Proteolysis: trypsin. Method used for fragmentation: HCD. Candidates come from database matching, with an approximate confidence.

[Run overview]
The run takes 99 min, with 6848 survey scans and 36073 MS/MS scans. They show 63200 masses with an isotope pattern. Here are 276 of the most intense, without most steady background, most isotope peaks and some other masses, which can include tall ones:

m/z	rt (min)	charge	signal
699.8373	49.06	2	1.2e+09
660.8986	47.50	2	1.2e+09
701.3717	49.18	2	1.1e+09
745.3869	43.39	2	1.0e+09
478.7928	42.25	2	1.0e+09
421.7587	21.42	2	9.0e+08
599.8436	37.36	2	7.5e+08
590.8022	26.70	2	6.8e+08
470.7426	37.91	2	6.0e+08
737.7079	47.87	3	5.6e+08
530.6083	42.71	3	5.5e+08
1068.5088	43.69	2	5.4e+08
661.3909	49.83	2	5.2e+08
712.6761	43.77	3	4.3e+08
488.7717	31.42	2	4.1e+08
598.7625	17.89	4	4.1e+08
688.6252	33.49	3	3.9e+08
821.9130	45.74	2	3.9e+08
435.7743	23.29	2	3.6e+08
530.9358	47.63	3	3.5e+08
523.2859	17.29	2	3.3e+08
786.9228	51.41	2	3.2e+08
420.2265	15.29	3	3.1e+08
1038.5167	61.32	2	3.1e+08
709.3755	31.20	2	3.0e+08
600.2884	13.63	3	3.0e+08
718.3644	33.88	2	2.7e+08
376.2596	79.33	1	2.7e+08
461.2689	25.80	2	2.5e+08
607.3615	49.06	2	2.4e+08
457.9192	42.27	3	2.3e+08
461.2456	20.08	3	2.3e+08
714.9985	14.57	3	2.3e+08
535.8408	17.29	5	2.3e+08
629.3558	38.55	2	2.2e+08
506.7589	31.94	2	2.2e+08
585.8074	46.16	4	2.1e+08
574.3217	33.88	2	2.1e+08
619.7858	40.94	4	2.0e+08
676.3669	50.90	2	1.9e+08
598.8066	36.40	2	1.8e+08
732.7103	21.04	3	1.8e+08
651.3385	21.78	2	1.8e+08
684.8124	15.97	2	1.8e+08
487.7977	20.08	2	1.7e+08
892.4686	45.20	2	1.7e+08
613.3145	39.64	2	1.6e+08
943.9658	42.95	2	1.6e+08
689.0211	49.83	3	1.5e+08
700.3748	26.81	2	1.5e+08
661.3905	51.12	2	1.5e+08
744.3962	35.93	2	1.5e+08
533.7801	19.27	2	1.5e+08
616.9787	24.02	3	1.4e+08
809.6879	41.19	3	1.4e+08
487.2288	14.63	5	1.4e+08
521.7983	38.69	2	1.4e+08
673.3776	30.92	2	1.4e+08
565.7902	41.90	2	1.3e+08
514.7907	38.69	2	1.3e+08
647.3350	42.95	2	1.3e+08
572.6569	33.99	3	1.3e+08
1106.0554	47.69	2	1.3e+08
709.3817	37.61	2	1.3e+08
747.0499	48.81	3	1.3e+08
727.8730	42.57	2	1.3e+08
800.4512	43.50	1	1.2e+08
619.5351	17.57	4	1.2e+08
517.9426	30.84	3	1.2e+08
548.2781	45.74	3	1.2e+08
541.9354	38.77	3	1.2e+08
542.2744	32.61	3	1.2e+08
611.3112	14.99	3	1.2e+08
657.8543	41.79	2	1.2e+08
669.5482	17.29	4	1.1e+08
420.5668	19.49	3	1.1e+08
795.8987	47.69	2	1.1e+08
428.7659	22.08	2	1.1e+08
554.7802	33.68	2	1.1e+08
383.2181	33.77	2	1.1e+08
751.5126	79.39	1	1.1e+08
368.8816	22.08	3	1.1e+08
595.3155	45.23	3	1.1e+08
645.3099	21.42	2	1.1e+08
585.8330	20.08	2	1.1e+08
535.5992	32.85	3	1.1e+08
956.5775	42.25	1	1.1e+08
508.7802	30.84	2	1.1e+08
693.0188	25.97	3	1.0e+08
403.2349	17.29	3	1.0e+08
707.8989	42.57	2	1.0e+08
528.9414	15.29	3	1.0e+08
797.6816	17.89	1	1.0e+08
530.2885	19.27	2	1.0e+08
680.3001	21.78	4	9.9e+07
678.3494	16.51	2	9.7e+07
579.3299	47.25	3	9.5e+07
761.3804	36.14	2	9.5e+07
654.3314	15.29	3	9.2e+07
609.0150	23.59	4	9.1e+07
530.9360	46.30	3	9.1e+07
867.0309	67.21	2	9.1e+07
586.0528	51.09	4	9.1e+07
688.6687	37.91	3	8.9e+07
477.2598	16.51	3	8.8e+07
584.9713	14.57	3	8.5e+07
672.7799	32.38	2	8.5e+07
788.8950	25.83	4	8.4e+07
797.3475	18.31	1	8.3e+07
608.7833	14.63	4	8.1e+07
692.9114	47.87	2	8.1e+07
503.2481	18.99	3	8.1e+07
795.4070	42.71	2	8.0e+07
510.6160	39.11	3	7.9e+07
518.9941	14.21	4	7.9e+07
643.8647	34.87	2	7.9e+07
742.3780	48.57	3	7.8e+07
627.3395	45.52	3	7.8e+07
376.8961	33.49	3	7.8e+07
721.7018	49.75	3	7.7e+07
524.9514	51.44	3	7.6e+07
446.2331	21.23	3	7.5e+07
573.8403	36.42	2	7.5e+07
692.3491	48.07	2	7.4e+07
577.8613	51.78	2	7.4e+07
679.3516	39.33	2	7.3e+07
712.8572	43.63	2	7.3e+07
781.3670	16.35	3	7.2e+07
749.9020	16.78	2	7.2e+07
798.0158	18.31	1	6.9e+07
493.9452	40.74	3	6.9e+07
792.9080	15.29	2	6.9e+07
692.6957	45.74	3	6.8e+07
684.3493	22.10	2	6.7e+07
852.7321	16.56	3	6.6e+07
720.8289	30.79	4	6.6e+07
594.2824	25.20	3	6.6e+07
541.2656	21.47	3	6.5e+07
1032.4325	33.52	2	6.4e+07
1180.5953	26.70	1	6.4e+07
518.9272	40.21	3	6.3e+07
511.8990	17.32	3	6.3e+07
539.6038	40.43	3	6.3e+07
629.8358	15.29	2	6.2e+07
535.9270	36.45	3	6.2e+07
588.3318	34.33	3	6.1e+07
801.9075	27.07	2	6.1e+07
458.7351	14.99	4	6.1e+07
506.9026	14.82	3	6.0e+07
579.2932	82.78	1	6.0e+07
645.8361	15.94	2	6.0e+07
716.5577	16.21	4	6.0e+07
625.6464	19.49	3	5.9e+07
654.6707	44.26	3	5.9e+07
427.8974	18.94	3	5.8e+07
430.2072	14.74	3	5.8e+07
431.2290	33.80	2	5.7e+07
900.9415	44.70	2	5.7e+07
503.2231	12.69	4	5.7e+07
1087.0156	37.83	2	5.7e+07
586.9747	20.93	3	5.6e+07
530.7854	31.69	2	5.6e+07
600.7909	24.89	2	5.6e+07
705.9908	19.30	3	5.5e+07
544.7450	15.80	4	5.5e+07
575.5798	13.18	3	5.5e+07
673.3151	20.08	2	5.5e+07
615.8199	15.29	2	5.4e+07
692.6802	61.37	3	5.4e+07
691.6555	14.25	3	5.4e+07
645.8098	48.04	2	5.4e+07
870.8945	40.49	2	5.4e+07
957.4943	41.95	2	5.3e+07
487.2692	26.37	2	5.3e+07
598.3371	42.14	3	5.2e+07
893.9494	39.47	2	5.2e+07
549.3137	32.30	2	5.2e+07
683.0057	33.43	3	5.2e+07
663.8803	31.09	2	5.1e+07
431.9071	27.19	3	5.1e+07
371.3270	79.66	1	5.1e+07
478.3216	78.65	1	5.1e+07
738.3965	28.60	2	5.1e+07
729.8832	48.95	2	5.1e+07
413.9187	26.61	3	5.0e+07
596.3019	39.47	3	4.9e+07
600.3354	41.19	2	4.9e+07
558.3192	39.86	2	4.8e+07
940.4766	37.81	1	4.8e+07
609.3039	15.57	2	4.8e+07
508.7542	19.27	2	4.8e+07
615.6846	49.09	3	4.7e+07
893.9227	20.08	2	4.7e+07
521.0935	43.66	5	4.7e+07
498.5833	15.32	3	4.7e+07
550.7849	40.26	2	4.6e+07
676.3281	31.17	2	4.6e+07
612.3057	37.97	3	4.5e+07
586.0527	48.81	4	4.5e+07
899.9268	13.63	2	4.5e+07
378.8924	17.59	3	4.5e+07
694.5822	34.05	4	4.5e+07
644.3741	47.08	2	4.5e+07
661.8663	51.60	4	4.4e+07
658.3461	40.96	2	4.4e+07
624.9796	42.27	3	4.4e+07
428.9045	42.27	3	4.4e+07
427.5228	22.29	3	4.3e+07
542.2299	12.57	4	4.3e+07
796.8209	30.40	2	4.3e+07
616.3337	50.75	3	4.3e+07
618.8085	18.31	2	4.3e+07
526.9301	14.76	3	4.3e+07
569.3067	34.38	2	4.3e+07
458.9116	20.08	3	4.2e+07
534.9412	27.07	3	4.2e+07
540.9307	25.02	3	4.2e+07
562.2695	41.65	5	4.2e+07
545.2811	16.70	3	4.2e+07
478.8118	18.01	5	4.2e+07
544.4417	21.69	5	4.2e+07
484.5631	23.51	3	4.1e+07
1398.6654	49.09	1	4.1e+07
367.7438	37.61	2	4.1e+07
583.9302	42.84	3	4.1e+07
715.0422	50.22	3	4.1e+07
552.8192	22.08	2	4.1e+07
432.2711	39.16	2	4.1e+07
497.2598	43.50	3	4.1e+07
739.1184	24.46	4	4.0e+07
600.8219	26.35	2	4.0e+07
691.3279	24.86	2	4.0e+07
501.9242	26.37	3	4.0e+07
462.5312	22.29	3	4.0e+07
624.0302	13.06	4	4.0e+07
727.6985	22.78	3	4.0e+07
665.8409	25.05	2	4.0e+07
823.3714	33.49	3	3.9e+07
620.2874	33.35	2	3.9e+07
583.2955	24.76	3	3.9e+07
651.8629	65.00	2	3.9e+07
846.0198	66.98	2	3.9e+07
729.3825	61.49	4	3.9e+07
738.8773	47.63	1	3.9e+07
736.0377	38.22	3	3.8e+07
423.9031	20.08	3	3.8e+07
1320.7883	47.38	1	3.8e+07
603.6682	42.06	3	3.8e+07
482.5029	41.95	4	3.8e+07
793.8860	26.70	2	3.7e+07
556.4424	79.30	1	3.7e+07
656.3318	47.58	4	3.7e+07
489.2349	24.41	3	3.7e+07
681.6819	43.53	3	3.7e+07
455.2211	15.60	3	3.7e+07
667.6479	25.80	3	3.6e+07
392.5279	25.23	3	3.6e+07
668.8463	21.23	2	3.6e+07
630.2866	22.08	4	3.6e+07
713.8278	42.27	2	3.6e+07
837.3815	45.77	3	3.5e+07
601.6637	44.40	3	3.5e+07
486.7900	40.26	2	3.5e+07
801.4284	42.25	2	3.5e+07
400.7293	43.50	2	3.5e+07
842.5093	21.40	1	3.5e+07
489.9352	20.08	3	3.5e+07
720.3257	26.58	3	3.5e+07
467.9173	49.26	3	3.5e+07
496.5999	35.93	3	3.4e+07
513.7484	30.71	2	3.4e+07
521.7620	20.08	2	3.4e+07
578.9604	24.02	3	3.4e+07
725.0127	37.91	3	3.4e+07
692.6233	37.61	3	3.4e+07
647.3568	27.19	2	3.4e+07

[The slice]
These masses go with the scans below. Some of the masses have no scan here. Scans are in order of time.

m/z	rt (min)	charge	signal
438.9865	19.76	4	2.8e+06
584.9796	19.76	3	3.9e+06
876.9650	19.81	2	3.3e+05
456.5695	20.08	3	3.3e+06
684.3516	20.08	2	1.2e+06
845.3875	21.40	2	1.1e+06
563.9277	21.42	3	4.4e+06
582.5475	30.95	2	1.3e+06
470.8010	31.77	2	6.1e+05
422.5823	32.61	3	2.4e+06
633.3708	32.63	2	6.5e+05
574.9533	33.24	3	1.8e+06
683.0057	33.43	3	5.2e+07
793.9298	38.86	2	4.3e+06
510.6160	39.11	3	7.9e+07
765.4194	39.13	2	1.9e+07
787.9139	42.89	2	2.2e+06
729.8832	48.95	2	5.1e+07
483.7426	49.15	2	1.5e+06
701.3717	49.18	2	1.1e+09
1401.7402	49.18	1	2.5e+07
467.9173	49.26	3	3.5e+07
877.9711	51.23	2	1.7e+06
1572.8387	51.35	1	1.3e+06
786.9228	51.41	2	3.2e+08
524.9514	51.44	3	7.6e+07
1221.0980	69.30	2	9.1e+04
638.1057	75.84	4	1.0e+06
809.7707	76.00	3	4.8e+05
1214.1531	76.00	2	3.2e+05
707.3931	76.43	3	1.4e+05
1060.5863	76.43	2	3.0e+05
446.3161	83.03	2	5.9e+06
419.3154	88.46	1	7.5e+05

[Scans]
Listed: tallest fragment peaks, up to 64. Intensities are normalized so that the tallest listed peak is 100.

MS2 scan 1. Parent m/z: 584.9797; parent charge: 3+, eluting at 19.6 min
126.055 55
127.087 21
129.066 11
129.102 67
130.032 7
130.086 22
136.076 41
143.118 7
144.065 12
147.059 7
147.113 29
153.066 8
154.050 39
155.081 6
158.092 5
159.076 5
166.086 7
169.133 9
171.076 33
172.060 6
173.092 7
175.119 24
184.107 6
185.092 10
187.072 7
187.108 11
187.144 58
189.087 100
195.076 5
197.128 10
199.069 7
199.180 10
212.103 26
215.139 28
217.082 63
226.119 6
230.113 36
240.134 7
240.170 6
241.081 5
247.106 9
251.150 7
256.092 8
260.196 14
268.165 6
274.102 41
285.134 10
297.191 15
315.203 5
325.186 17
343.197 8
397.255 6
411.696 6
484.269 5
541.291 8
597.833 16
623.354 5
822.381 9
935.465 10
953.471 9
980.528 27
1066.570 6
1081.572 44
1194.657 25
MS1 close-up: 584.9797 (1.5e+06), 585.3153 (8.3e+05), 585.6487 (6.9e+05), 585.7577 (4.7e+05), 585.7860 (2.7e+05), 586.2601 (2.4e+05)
Peaks accounted for: {"147.113": "y1", "260.196": "y2", "397.255": "y3", "623.354": "y5", "980.528": "y9", "1081.572": "y10", "541.291": "y10^2", "1194.657": "y11", "597.833": "y11^2", "217.082": "b2", "274.102": "b3", "129.102": "y1-18", "130.086": "y1-17", "199.069": "b2-18", "256.092": "b3-18", "189.087": "a2", "212.103": "internal GAT-18", "230.113": "internal GAT", "343.197": "internal GATI"}
Top hit: SEGATILTGGSRPEHLK 0.99

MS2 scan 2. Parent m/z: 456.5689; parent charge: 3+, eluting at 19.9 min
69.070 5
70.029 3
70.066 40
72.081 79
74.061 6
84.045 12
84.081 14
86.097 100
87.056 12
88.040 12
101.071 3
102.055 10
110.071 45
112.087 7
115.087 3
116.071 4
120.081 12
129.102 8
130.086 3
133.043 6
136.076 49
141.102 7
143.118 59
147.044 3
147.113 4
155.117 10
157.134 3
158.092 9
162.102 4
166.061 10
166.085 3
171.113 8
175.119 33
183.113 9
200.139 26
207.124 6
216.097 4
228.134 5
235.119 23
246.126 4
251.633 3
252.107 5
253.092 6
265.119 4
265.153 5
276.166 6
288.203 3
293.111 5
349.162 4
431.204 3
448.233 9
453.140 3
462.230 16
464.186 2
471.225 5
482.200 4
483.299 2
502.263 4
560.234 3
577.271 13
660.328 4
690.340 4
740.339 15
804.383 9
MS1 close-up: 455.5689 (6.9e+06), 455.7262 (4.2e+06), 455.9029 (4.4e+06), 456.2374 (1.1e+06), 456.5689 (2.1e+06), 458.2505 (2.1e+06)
Peaks accounted for: {"175.119": "y1", "276.166": "y2", "502.263": "y4", "251.633": "y4^2", "660.328": "y6", "253.092": "b2", "482.200": "b4", "158.092": "y1-17", "464.186": "b4-18", "577.271": "b5-18", "88.040": "a1", "70.066": "P immonium", "74.061": "T immonium", "84.045": "E-18 immonium", "86.097": "L/I immonium", "101.071": "Q immonium", "102.055": "E immonium", "110.071": "H immonium", "112.087": "R-17 immonium"}
Top hit: DHTQILSAPETR 0.98

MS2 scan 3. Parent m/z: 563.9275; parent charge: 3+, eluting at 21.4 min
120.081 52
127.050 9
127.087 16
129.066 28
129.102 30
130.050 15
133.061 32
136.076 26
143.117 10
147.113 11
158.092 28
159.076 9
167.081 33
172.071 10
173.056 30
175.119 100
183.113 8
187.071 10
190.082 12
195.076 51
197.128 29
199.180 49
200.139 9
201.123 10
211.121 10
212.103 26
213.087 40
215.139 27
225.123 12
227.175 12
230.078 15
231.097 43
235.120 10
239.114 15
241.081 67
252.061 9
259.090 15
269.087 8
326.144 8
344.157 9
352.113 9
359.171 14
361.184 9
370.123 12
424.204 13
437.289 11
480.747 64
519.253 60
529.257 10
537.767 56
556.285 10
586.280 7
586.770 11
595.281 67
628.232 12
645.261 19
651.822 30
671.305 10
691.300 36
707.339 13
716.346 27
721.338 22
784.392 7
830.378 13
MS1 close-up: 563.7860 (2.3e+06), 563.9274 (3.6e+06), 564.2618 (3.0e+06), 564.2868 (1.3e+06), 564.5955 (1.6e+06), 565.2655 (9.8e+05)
Peaks accounted for: {"175.119": "y1", "361.184": "y3", "519.253": "y5", "691.300": "y7", "424.204": "y8^2", "480.747": "y9^2", "537.767": "y10^2", "595.281": "y11^2", "651.822": "y12^2", "716.346": "y13^2", "259.090": "b2", "158.092": "y1-17", "344.157": "y3-17", "830.378": "y8-17", "529.257": "y10-17^2", "586.280": "y11-18^2", "586.770": "y11-17^2", "707.339": "y13-18^2", "241.081": "b2-18", "370.123": "b3-18", "231.097": "a2", "159.076": "internal GT", "173.056": "internal GD", "187.071": "internal GE", "230.078": "internal DN"}
Top hit: EEELDNLRGDGTGER 0.99

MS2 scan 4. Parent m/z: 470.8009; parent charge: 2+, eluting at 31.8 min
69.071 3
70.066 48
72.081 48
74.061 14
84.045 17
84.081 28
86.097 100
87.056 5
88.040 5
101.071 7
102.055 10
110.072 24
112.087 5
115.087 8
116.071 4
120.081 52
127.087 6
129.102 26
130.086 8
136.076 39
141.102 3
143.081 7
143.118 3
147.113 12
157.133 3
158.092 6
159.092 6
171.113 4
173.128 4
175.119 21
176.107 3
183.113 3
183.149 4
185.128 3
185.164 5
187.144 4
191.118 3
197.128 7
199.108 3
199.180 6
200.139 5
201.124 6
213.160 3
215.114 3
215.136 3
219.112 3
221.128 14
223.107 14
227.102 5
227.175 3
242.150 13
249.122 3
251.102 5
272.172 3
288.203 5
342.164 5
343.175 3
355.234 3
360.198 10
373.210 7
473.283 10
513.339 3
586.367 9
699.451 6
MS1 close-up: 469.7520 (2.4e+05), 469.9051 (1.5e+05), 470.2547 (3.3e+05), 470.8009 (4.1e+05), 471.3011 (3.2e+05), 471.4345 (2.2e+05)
Peaks accounted for: {"175.119": "y1", "360.198": "y4", "473.283": "y5", "586.367": "y6", "699.451": "y7", "143.081": "b2", "242.150": "b3", "355.234": "b4", "158.092": "y1-17", "215.114": "y2-17", "343.175": "y4-17", "115.087": "a2", "72.081": "V immonium", "86.097": "L/I immonium", "112.087": "R-17 immonium"}
Top hit: AAVLILGAGR 0.99

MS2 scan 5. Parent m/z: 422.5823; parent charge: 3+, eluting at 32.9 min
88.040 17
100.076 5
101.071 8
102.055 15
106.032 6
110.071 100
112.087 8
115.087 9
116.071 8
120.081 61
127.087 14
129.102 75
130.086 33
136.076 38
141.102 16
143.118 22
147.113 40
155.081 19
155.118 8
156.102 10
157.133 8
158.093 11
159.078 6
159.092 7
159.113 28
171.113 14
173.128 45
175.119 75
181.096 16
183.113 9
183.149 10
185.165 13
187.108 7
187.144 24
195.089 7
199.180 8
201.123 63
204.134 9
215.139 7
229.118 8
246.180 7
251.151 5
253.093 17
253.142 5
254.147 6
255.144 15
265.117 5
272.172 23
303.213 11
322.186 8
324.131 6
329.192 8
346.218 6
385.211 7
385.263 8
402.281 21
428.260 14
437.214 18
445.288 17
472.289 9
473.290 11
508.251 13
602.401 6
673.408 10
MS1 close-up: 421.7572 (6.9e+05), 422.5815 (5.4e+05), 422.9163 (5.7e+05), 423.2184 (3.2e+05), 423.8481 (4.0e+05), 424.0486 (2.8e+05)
Peaks accounted for: {"175.119": "y1", "346.218": "y2", "445.288": "y3", "322.186": "b3", "437.214": "b4", "508.251": "b5", "158.093": "y1-17", "329.192": "y2-17", "428.260": "y3-17", "157.133": "a2", "324.131": "internal HDA", "88.040": "D immonium", "110.071": "H immonium", "112.087": "R-17 immonium"}
Top hit: ALHDALSIVK[Carbamyl]R 0.90

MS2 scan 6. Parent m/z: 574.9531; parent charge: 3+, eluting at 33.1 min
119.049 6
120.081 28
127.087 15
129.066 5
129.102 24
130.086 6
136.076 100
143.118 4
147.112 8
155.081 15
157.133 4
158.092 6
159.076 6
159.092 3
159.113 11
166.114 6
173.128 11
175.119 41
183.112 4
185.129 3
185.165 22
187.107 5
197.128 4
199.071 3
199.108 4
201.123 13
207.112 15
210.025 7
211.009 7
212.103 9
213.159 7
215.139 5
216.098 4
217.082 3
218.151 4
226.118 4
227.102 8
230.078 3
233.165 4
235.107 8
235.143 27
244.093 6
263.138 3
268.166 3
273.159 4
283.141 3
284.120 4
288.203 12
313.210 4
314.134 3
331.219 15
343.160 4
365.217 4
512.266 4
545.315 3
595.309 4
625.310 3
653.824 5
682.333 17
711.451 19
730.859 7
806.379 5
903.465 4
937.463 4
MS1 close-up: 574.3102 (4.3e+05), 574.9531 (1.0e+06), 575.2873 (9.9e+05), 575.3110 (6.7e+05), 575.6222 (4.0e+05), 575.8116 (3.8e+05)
Peaks accounted for: {"175.119": "y1", "331.219": "y2", "166.114": "y2^2", "545.315": "y4", "273.159": "y4^2", "512.266": "y8^2", "625.310": "y10^2", "653.824": "y11^2", "682.333": "y12^2", "730.859": "y13^2", "263.138": "b2", "158.092": "y1-17", "313.210": "y2-18", "806.379": "y6-17", "235.143": "a2", "127.087": "internal PG-28", "155.081": "internal PG", "173.128": "internal SI-28", "183.112": "internal SI-18", "197.128": "internal VP", "199.071": "internal ES-18", "199.108": "internal PE-28", "201.123": "internal SI", "212.103": "internal PGG", "217.082": "internal ES", "227.102": "internal PE", "314.134": "internal PES", "136.076": "Y immonium"}
Top hit: YVPGGPESIYDVDRR 0.99

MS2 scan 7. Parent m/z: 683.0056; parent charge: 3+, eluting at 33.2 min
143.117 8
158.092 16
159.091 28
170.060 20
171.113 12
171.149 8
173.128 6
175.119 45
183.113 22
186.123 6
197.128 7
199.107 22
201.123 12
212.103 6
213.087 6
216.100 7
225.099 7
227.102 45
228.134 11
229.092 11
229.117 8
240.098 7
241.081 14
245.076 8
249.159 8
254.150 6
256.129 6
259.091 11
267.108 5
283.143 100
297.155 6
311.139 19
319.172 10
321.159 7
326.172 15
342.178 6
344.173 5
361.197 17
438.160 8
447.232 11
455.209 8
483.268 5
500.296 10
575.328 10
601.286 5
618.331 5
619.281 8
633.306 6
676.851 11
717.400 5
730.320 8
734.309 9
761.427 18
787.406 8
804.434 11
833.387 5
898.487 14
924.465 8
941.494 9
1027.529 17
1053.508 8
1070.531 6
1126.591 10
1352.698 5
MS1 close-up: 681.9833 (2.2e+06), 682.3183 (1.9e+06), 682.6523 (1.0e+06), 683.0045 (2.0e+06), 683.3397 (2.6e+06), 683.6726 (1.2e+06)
Peaks accounted for: none
Top hit: no confident match

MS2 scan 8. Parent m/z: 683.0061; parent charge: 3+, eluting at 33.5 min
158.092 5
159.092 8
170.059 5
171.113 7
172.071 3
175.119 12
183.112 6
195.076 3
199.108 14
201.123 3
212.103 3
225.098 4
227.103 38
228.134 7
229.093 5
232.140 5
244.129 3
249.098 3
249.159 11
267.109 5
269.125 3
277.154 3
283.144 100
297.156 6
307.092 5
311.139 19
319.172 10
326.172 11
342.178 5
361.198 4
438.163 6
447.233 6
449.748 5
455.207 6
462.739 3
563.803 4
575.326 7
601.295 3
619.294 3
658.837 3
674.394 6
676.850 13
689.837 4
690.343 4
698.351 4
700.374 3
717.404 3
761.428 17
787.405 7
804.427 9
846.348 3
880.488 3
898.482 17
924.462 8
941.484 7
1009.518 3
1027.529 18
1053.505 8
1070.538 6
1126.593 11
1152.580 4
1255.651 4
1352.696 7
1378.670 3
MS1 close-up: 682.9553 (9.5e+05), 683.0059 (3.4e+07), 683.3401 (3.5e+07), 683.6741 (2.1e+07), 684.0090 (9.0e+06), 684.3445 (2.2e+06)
Peaks accounted for: none
Top hit: unassigned

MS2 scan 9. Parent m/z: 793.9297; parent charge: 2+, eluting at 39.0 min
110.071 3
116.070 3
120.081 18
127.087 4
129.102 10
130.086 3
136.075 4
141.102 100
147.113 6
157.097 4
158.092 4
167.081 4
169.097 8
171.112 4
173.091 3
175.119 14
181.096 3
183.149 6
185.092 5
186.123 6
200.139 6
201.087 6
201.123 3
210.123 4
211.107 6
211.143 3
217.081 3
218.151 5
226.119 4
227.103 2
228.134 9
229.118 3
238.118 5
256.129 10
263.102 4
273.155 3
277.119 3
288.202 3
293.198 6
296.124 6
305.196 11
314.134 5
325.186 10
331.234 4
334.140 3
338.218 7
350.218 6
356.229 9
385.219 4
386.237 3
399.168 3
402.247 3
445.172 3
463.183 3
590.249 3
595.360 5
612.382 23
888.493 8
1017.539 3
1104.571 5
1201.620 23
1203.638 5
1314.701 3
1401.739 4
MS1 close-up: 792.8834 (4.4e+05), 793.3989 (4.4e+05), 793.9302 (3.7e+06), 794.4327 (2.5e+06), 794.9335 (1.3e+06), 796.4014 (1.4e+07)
Peaks accounted for: {"175.119": "y1", "288.202": "y2", "402.247": "y3", "612.382": "y5", "888.493": "y7", "1017.539": "y8", "1104.571": "y9", "1201.620": "y10", "1314.701": "y11", "1401.739": "y12", "273.155": "b2", "386.237": "b3", "158.092": "y1-17", "385.219": "y3-17", "595.360": "y5-17", "256.129": "b2-17", "296.124": "internal PSE-18", "314.134": "internal PSE", "325.186": "internal PIN", "590.249": "internal PSEFE", "120.081": "F immonium"}
Top hit: K[Carbamidomethyl]SLPSEFEPINLR 0.55; or [Carbamidomethyl]-KSLPSEFEPINLR 0.35

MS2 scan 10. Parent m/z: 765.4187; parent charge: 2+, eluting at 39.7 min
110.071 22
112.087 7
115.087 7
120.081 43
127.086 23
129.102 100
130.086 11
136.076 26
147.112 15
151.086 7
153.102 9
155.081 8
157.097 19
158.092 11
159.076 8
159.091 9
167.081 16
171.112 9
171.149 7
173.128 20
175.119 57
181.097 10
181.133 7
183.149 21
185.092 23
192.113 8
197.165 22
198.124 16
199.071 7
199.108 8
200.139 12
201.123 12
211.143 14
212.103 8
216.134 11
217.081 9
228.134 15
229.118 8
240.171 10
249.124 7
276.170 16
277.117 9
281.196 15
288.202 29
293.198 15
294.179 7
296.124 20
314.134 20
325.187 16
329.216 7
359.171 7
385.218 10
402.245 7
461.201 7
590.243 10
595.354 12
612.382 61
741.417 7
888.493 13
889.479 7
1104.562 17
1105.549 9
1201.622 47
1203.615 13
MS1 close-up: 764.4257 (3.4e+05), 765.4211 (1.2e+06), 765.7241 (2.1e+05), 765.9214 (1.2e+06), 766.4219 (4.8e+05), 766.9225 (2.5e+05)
Peaks accounted for: {"175.119": "y1", "288.202": "y2", "402.245": "y3", "612.382": "y5", "741.417": "y6", "888.493": "y7", "1104.562": "y9", "1201.622": "y10", "216.134": "b2", "329.216": "b3", "158.092": "y1-17", "385.218": "y3-17", "595.354": "y5-17", "198.124": "b2-18", "199.108": "b2-17", "296.124": "internal PSE-18", "314.134": "internal PSE", "325.187": "internal PIN", "461.201": "internal PSEF", "590.243": "internal PSEFE", "112.087": "R-17 immonium", "120.081": "F immonium"}
Top hit: KSLPSEFEPINLR 0.99

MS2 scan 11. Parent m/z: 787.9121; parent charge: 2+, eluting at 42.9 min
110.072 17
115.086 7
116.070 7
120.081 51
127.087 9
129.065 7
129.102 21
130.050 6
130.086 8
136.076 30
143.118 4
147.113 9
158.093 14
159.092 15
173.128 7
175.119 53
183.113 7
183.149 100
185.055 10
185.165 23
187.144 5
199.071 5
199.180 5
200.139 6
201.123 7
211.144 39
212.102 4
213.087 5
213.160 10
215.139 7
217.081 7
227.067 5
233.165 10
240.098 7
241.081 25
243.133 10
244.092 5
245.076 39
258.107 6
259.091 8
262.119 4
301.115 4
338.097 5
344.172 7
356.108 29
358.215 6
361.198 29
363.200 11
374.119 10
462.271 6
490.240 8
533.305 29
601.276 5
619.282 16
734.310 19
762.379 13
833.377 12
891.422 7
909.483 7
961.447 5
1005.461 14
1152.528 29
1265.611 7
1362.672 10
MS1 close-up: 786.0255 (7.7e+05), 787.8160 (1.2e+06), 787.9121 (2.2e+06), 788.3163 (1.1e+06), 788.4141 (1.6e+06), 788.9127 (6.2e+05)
Peaks accounted for: {"175.119": "y1", "363.200": "y3", "462.271": "y4", "533.305": "y5", "762.379": "y7", "891.422": "y8", "1005.461": "y9", "1152.528": "y10", "1265.611": "y11", "1362.672": "y12", "213.160": "b2", "158.093": "y1-17", "909.483": "b8-18", "185.165": "a2", "301.115": "internal NDA", "358.215": "internal PIF", "120.081": "F immonium"}
Top hit: VIPIFNENDAVSTR 0.99

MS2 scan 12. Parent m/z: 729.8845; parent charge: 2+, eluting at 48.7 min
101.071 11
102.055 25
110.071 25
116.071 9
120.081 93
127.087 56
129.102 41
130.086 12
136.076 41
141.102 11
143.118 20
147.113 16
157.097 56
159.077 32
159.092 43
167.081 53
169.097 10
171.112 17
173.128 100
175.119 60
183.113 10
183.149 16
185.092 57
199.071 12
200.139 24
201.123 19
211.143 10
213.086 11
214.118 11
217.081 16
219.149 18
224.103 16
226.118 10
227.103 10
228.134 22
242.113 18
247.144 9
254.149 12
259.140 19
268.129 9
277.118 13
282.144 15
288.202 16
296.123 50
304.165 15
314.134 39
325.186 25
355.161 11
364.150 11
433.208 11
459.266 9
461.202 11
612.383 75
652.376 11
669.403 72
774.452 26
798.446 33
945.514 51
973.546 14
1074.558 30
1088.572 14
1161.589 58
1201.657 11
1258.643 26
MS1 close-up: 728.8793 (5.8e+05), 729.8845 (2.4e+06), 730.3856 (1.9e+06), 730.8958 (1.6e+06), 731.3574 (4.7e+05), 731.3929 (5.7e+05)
Peaks accounted for: {"175.119": "y1", "288.202": "y2", "612.383": "y5", "798.446": "y6", "945.514": "y7", "1074.558": "y8", "1161.589": "y9", "1258.643": "y10", "201.123": "b2", "183.113": "b2-18", "173.128": "a2", "296.123": "internal PSE-18", "314.134": "internal PSE", "325.186": "internal PIN", "364.150": "internal SEF", "461.202": "internal PSEF", "102.055": "E immonium", "120.081": "F immonium"}
Top hit: SLPSEFE[Carbamidomethyl]PINLR 0.30

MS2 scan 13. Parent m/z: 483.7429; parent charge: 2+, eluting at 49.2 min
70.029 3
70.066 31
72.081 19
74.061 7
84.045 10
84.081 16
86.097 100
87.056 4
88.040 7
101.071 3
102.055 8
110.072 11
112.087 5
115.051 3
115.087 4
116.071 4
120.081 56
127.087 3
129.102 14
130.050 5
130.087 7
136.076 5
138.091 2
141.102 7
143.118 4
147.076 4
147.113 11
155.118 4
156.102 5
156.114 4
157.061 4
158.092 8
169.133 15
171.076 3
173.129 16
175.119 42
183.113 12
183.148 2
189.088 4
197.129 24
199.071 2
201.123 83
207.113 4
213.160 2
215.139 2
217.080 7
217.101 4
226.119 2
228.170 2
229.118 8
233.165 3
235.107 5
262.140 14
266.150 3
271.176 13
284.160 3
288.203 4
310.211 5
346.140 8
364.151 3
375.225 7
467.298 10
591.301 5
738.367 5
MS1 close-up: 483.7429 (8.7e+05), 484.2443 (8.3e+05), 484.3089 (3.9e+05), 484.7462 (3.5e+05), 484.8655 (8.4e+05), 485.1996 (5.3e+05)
Peaks accounted for: {"147.113": "y1", "262.140": "y2", "375.225": "y3", "591.301": "y5", "738.367": "y6", "229.118": "b2", "129.102": "y1-18", "130.087": "y1-17", "88.040": "a1", "201.123": "a2", "189.088": "internal SE-28", "199.071": "internal SE-18", "207.113": "internal FS-28", "217.080": "internal SE", "235.107": "internal FS", "346.140": "internal FSE-18", "364.151": "internal FSE", "84.045": "E-18 immonium", "84.081": "K-17 immonium", "86.097": "L/I immonium", "102.055": "E immonium", "120.081": "F immonium"}
Top hit: DLFSELDK 0.95

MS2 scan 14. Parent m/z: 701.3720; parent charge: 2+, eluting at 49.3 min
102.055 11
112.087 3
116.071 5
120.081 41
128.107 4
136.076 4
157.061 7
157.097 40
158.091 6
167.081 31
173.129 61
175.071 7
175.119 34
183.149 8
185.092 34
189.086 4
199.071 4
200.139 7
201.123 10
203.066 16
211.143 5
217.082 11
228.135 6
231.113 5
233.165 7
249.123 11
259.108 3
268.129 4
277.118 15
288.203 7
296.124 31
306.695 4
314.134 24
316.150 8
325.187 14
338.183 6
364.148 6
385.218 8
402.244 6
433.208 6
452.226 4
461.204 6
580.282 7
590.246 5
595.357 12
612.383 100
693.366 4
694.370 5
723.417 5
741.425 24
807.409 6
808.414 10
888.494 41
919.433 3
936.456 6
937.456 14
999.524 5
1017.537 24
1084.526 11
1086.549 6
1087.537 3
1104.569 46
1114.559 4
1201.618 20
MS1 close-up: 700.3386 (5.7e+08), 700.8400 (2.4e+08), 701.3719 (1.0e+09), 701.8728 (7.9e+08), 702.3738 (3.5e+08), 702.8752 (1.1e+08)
Against scan 10, this peptide measures about 128.09 Da lighter. Shared peaks include scan 10's y1, y2, y3, y5, y6, y7, y9 and y10. Shifted by that mass: that scan's b3 to 201.123 (b2 here).
Peaks accounted for: {"175.119": "y1", "288.203": "y2", "402.244": "y3", "612.383": "y5", "741.425": "y6", "888.494": "y7", "1017.537": "y8", "1104.569": "y9", "1201.618": "y10", "201.123": "b2", "158.091": "y1-17", "385.218": "y3-17", "595.357": "y5-17", "723.417": "y6-18", "999.524": "y8-18", "1086.549": "y9-18", "1087.537": "y9-17", "173.129": "a2", "157.097": "internal PS-28", "167.081": "internal PS-18", "183.149": "internal LP-28", "185.092": "internal PS", "189.086": "internal SE-28", "199.071": "internal SE-18", "200.139": "internal IN-28", "211.143": "internal LP", "217.082": "internal SE", "228.135": "internal IN", "249.123": "internal EF-28", "259.108": "internal EF-18", "277.118": "internal EF", "296.124": "internal PSE-18", "314.134": "internal PSE", "325.187": "internal PIN", "364.148": "internal SEF", "461.204": "internal PSEF", "590.246": "internal PSEFE", "102.055": "E immonium", "112.087": "R-17 immonium", "120.081": "F immonium"}
Top hit: SLPSEFEPINLR 0.99
Probably mixed in: SDLFENLQNYR (2+, m/z 699.84): b2 203.066, b3 316.150, y2 338.183, y3 452.226, y4 580.282, y5 693.366, y6 807.409, y7 936.456

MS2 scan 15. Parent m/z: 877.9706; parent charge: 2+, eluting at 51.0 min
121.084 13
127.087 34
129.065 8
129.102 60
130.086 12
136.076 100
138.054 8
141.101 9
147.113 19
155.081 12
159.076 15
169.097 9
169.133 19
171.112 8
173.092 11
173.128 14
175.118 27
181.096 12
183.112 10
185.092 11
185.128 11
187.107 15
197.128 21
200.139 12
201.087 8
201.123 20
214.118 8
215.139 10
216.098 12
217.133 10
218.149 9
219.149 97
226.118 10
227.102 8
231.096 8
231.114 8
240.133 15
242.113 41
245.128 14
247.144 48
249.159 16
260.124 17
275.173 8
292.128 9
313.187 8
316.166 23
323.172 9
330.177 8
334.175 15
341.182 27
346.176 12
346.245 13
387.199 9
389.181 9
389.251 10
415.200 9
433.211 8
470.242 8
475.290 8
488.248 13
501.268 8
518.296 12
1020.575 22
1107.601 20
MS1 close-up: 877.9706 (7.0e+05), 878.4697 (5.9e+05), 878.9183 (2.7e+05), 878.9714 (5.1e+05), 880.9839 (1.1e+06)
Peaks accounted for: none
Top hit: unidentified

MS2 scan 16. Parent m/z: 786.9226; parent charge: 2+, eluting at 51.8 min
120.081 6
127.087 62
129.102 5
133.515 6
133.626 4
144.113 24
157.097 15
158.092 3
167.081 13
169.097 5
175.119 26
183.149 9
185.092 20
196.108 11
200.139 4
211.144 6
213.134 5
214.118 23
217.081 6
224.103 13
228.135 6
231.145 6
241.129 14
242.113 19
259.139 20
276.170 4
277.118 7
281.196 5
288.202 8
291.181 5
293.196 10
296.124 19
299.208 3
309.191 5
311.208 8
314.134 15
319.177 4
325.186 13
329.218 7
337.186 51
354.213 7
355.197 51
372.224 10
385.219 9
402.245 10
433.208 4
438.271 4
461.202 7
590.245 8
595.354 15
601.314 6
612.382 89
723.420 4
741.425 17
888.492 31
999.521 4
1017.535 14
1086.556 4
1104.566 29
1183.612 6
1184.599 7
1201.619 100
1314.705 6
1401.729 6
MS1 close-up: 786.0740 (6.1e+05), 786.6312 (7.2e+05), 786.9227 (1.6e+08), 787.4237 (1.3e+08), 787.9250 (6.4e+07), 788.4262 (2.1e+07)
Against scan 10, this peptide measures about 43.01 Da heavier. Shared peaks include scan 10's y1, y2, y3, y5, y6, y7, y9 and y10. Shifted by that mass: scan 10's b2 to 259.139, b3 to 372.224.
Peaks accounted for: {"175.119": "y1", "288.202": "y2", "402.245": "y3", "612.382": "y5", "741.425": "y6", "888.492": "y7", "1017.535": "y8", "1104.566": "y9", "1201.619": "y10", "601.314": "y10^2", "1314.705": "y11", "1401.729": "y12", "259.139": "b2", "372.224": "b3", "158.092": "y1-17", "385.219": "y3-17", "595.354": "y5-17", "723.420": "y6-18", "999.521": "y8-18", "1086.556": "y9-18", "1183.612": "y10-18", "1184.599": "y10-17", "241.129": "b2-18", "242.113": "b2-17", "354.213": "b3-18", "355.197": "b3-17", "144.113": "a1", "231.145": "a2", "157.097": "internal PS-28", "167.081": "internal PS-18", "183.149": "internal LP-28", "185.092": "internal PS", "200.139": "internal IN-28", "211.144": "internal LP", "217.081": "internal SE", "228.135": "internal IN", "277.118": "internal EF", "296.124": "internal PSE-18", "314.134": "internal PSE", "325.186": "internal PIN", "438.271": "internal PINL", "461.202": "internal PSEF", "590.245": "internal PSEFE", "120.081": "F immonium"}
Top hit: K[Carbamyl]SLPSEFEPINLR 0.85

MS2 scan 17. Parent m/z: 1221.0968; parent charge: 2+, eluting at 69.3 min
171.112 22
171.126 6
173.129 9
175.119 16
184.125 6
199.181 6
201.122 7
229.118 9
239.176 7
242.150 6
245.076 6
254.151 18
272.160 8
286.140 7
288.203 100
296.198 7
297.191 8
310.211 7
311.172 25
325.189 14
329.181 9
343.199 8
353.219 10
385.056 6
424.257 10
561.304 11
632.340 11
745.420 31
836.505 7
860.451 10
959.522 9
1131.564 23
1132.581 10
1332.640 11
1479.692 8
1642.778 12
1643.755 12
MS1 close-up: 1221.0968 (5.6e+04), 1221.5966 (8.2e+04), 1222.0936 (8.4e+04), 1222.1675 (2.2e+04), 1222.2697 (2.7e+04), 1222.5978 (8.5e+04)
Peaks accounted for: {"175.119": "y1", "288.203": "y2", "561.304": "y5", "632.340": "y6", "745.420": "y7", "860.451": "y8", "959.522": "y9", "1131.564": "y11", "1332.640": "y13", "1479.692": "y14", "1642.778": "y15", "171.112": "b2", "242.150": "b3", "329.181": "b4", "311.172": "b4-18", "424.257": "b5-18", "173.129": "internal SL-28", "201.122": "internal SL", "229.118": "internal ID", "245.076": "internal DE", "254.151": "internal ASL-18", "272.160": "internal ASL", "343.199": "internal LAAS"}
Top hit: AVASLIDEYFSNGDVDLAASDLR 0.99

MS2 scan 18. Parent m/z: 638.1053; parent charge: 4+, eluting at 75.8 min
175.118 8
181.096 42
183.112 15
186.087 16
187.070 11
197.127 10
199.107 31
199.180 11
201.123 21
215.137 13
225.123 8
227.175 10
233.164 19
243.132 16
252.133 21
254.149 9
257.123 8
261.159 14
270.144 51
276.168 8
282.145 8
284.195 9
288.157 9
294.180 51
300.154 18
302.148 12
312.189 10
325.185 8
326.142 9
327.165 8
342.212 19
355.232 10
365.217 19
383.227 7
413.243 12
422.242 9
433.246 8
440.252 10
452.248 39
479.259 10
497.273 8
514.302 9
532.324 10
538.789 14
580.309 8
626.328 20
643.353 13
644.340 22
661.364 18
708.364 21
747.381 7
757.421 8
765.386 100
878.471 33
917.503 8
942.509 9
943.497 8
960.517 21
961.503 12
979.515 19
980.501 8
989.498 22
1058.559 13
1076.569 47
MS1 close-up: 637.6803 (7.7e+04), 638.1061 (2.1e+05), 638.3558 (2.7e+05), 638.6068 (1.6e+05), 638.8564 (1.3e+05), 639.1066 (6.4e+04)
Peaks accounted for: {"294.180": "y2", "365.217": "y3", "183.112": "y3^2", "452.248": "y4", "580.309": "y5", "708.364": "y7", "765.386": "y8", "878.471": "y9", "979.515": "y10", "1076.569": "y11", "538.789": "y11^2", "342.212": "b3", "661.364": "b6", "960.517": "b9", "276.168": "y2-18", "282.145": "y5-17^2", "747.381": "y8-18", "961.503": "y10-18", "1058.559": "y11-18", "325.185": "b3-17", "497.273": "b5-17", "643.353": "b6-18", "644.340": "b6-17", "757.421": "b7-17", "942.509": "b9-18", "181.096": "internal PT-18", "186.087": "internal GQ", "187.070": "internal EG", "197.127": "internal TL-18", "199.107": "internal PT", "199.180": "internal II-28", "201.123": "internal IS", "215.137": "internal TL", "225.123": "internal LE-18", "227.175": "internal II", "233.164": "internal FL-28", "243.132": "internal LE", "257.123": "internal AGQ", "261.159": "internal FL", "270.144": "internal ISS-18", "284.195": "internal GII", "288.157": "internal ISS", "300.154": "internal LEG", "312.189": "internal LPT", "433.246": "internal ATFL", "440.252": "internal PTLGA"}
Top hit: LGK[Carbamyl]ATFLEGIISSLPTLGAGQSAFK 0.70; or [Carbamyl]-LGKATFLEGIISSLPTLGAGQSAFK 0.20

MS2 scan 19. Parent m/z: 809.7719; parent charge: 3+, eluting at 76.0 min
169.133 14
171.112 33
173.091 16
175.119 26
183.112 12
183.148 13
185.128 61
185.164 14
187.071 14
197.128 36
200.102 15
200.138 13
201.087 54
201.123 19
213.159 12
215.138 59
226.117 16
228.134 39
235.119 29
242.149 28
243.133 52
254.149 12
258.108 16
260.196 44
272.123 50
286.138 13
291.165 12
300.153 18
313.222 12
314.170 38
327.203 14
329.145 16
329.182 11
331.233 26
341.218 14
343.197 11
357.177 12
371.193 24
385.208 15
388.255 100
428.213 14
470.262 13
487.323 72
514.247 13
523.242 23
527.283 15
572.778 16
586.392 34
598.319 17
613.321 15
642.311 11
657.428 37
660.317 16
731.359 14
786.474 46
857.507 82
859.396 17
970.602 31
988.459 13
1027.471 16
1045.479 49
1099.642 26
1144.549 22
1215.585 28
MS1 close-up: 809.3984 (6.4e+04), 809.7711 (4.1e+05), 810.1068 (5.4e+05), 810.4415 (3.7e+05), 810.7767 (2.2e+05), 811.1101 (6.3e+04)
Peaks accounted for: {"260.196": "y2", "331.233": "y3", "388.255": "y4", "487.323": "y5", "586.392": "y6", "657.428": "y7", "786.474": "y8", "857.507": "y9", "970.602": "y10", "1099.642": "y11", "171.112": "b2", "242.149": "b3", "329.182": "b4", "660.317": "b7", "731.359": "b8", "988.459": "b10", "1045.479": "b11", "1144.549": "b12", "1215.585": "b13", "313.222": "y3-18", "642.311": "b7-18", "1027.471": "b11-18", "173.091": "internal EA-28", "185.128": "internal AI", "187.071": "internal EG", "200.102": "internal AQ", "201.087": "internal EA", "215.138": "internal IE-28", "228.134": "internal GVA", "243.133": "internal IE", "258.108": "internal QE", "272.123": "internal AEA", "286.138": "internal EGV", "300.153": "internal EAV", "314.170": "internal AIE", "327.203": "internal AVVG", "329.145": "internal EAQ", "341.218": "internal GVAI", "357.177": "internal EGVA", "371.193": "internal AEAV", "385.208": "internal IAEA"}
Top hit: LGASTTEAQEGVAIEIAEAVVGALK 0.99

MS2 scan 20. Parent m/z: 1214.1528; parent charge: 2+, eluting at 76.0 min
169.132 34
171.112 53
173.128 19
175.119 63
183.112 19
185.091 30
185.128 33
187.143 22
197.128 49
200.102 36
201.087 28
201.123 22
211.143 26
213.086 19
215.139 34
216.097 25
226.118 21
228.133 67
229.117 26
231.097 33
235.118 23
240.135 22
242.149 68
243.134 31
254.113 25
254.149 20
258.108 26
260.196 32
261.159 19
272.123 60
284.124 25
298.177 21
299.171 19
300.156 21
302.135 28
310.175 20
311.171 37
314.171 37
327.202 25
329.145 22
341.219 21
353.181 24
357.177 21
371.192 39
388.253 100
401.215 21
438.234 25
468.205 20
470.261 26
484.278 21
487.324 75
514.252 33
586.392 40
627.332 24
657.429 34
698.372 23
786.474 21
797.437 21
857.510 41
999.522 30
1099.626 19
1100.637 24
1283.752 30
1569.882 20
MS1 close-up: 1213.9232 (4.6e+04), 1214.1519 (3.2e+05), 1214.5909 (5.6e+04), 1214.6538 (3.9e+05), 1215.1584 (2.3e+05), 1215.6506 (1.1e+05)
Same neutral mass as scan 19, at another charge and at about the same time. The peaks in common include scan 19's y2, y4, y5, y6, y7, y8, y9 and y11.
Peaks accounted for: {"260.196": "y2", "388.253": "y4", "487.324": "y5", "586.392": "y6", "657.429": "y7", "786.474": "y8", "857.510": "y9", "1099.626": "y11", "1283.752": "y13", "171.112": "b2", "242.149": "b3", "311.171": "b4-18", "216.097": "internal GAS", "228.133": "internal GVA", "254.113": "internal AEA-18", "272.123": "internal AEA", "284.124": "internal TEA-18", "300.156": "internal EAV", "302.135": "internal TEA", "314.171": "internal AIE", "327.202": "internal AVVG", "329.145": "internal EAQ", "341.219": "internal GVAI", "357.177": "internal EGVA", "371.192": "internal AEAV", "1100.637": "y11 iso1"}
Top hit: LGASTTEAQEGVAIEIAEAVVGALK 0.99

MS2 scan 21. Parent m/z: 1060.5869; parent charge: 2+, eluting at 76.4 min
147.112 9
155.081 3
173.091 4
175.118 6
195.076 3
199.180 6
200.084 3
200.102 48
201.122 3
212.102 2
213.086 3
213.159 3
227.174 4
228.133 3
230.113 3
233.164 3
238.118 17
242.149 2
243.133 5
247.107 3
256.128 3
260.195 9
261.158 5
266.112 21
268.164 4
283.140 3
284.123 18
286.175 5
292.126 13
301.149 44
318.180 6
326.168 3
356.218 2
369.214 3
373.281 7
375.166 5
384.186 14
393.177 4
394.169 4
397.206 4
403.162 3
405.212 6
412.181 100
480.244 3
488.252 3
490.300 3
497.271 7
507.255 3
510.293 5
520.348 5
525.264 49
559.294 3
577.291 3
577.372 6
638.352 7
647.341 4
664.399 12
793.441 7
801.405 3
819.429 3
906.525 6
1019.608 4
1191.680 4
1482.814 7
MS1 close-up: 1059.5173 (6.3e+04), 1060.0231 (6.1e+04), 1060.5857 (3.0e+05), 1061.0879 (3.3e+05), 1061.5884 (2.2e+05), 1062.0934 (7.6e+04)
Peaks accounted for: {"147.112": "y1", "260.195": "y2", "373.281": "y3", "520.348": "y4", "577.372": "y5", "664.399": "y6", "793.441": "y7", "906.525": "y8", "1019.608": "y9", "1482.814": "y13", "213.086": "b2", "284.123": "b3", "412.181": "b4", "525.264": "b5", "638.352": "b6", "801.405": "b7", "195.076": "b2-18", "266.112": "b3-18", "394.169": "b4-18", "507.255": "b5-18", "256.128": "a3", "384.186": "a4", "497.271": "a5", "155.081": "internal TA-18", "173.091": "internal TA", "199.180": "internal LI-28", "200.102": "internal AQ", "212.102": "internal QT-18", "227.174": "internal LI", "230.113": "internal QT", "233.164": "internal FL-28", "242.149": "internal QL", "243.133": "internal LE", "261.158": "internal FL", "268.164": "internal TAL-18", "283.140": "internal TAQ-18", "286.175": "internal TAL", "292.126": "internal YQ", "301.149": "internal TAQ", "318.180": "internal GFL", "356.218": "internal LLE", "375.166": "internal YQT-18", "393.177": "internal YQT", "405.212": "internal IYQ"}
Top hit: [Gln->pyro-Glu]-QTAQLIYQTALLESGFLLK 0.99

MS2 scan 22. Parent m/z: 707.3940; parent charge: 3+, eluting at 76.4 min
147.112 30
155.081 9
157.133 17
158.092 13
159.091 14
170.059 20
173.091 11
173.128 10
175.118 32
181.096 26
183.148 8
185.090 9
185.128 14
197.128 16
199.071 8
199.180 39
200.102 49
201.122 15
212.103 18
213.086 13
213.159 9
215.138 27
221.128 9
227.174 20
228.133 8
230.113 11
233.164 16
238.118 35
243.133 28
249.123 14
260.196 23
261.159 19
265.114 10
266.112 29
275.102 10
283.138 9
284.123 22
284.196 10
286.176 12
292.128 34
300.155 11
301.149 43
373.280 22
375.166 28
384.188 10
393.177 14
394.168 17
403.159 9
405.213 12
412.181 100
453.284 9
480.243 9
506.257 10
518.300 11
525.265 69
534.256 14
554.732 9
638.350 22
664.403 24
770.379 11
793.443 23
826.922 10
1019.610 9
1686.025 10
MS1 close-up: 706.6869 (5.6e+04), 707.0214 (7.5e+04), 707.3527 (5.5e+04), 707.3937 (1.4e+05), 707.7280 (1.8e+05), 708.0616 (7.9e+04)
Same neutral mass as scan 21, at another charge and at about the same time. Shared peaks include that scan's b5, b6, y1, y2, y3, y6, y7 and y9.
Peaks accounted for: {"147.112": "y1", "260.196": "y2", "373.280": "y3", "664.403": "y6", "793.443": "y7", "1019.610": "y9", "213.086": "b2", "284.123": "b3", "412.181": "b4", "525.265": "b5", "638.350": "b6", "266.112": "b3-18", "394.168": "b4-18", "185.090": "a2", "384.188": "a4", "283.138": "internal TAQ-18", "286.176": "internal TAL", "292.128": "internal SGF", "301.149": "internal TAQ", "375.166": "internal YQT-18", "393.177": "internal YQT", "405.213": "internal IYQ", "506.257": "internal IYQT"}
Top hit: [Gln->pyro-Glu]-QTAQLIYQTALLESGFLLK 0.99

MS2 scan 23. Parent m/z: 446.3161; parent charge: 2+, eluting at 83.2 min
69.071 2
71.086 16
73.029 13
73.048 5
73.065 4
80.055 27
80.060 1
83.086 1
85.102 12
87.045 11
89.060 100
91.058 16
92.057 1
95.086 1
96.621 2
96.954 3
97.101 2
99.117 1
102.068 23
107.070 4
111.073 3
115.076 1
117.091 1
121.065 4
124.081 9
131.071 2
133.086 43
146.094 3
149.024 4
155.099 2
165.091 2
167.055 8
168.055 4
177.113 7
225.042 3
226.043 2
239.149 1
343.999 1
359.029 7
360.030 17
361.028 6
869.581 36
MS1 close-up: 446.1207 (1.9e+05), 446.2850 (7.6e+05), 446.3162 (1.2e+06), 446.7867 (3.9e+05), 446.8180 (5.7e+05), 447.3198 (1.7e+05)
Peaks accounted for: none
Top hit: no confident match

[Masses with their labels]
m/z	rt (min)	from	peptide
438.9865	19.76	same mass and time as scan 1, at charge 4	SEGATILTGGSRPEHLK
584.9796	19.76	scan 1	SEGATILTGGSRPEHLK
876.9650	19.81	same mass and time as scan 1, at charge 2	SEGATILTGGSRPEHLK
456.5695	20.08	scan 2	DHTQILSAPETR
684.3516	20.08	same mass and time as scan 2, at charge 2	DHTQILSAPETR
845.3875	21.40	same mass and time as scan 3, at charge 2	EEELDNLRGDGTGER
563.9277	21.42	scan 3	EEELDNLRGDGTGER
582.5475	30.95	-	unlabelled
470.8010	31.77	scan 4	AAVLILGAGR
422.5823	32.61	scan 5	ALHDALSIVK[Carbamyl]R
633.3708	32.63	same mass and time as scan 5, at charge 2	ALHDALSIVK[Carbamyl]R
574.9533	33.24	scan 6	YVPGGPESIYDVDRR
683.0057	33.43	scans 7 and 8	unlabelled
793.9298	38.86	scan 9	K[Carbamidomethyl]SLPSEFEPINLR (site uncertain)
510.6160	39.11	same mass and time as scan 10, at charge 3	KSLPSEFEPINLR
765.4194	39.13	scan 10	KSLPSEFEPINLR
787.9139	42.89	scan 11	VIPIFNENDAVSTR
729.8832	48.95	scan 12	SLPSEFE[Carbamidomethyl]PINLR (only a guess)
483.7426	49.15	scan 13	DLFSELDK
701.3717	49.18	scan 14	SLPSEFEPINLR
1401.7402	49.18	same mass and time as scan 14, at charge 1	SLPSEFEPINLR
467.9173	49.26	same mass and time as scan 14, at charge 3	SLPSEFEPINLR
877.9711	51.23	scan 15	unlabelled
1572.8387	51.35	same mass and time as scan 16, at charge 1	K[Carbamyl]SLPSEFEPINLR
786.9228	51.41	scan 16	K[Carbamyl]SLPSEFEPINLR
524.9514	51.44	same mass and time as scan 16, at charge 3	K[Carbamyl]SLPSEFEPINLR
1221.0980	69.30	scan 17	AVASLIDEYFSNGDVDLAASDLR
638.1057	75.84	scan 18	LGK[Carbamyl]ATFLEGIISSLPTLGAGQSAFK (site uncertain)
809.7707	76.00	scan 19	LGASTTEAQEGVAIEIAEAVVGALK
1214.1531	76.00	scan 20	LGASTTEAQEGVAIEIAEAVVGALK
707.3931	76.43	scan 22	[Gln->pyro-Glu]-QTAQLIYQTALLESGFLLK
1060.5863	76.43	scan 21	[Gln->pyro-Glu]-QTAQLIYQTALLESGFLLK
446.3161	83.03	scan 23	unlabelled
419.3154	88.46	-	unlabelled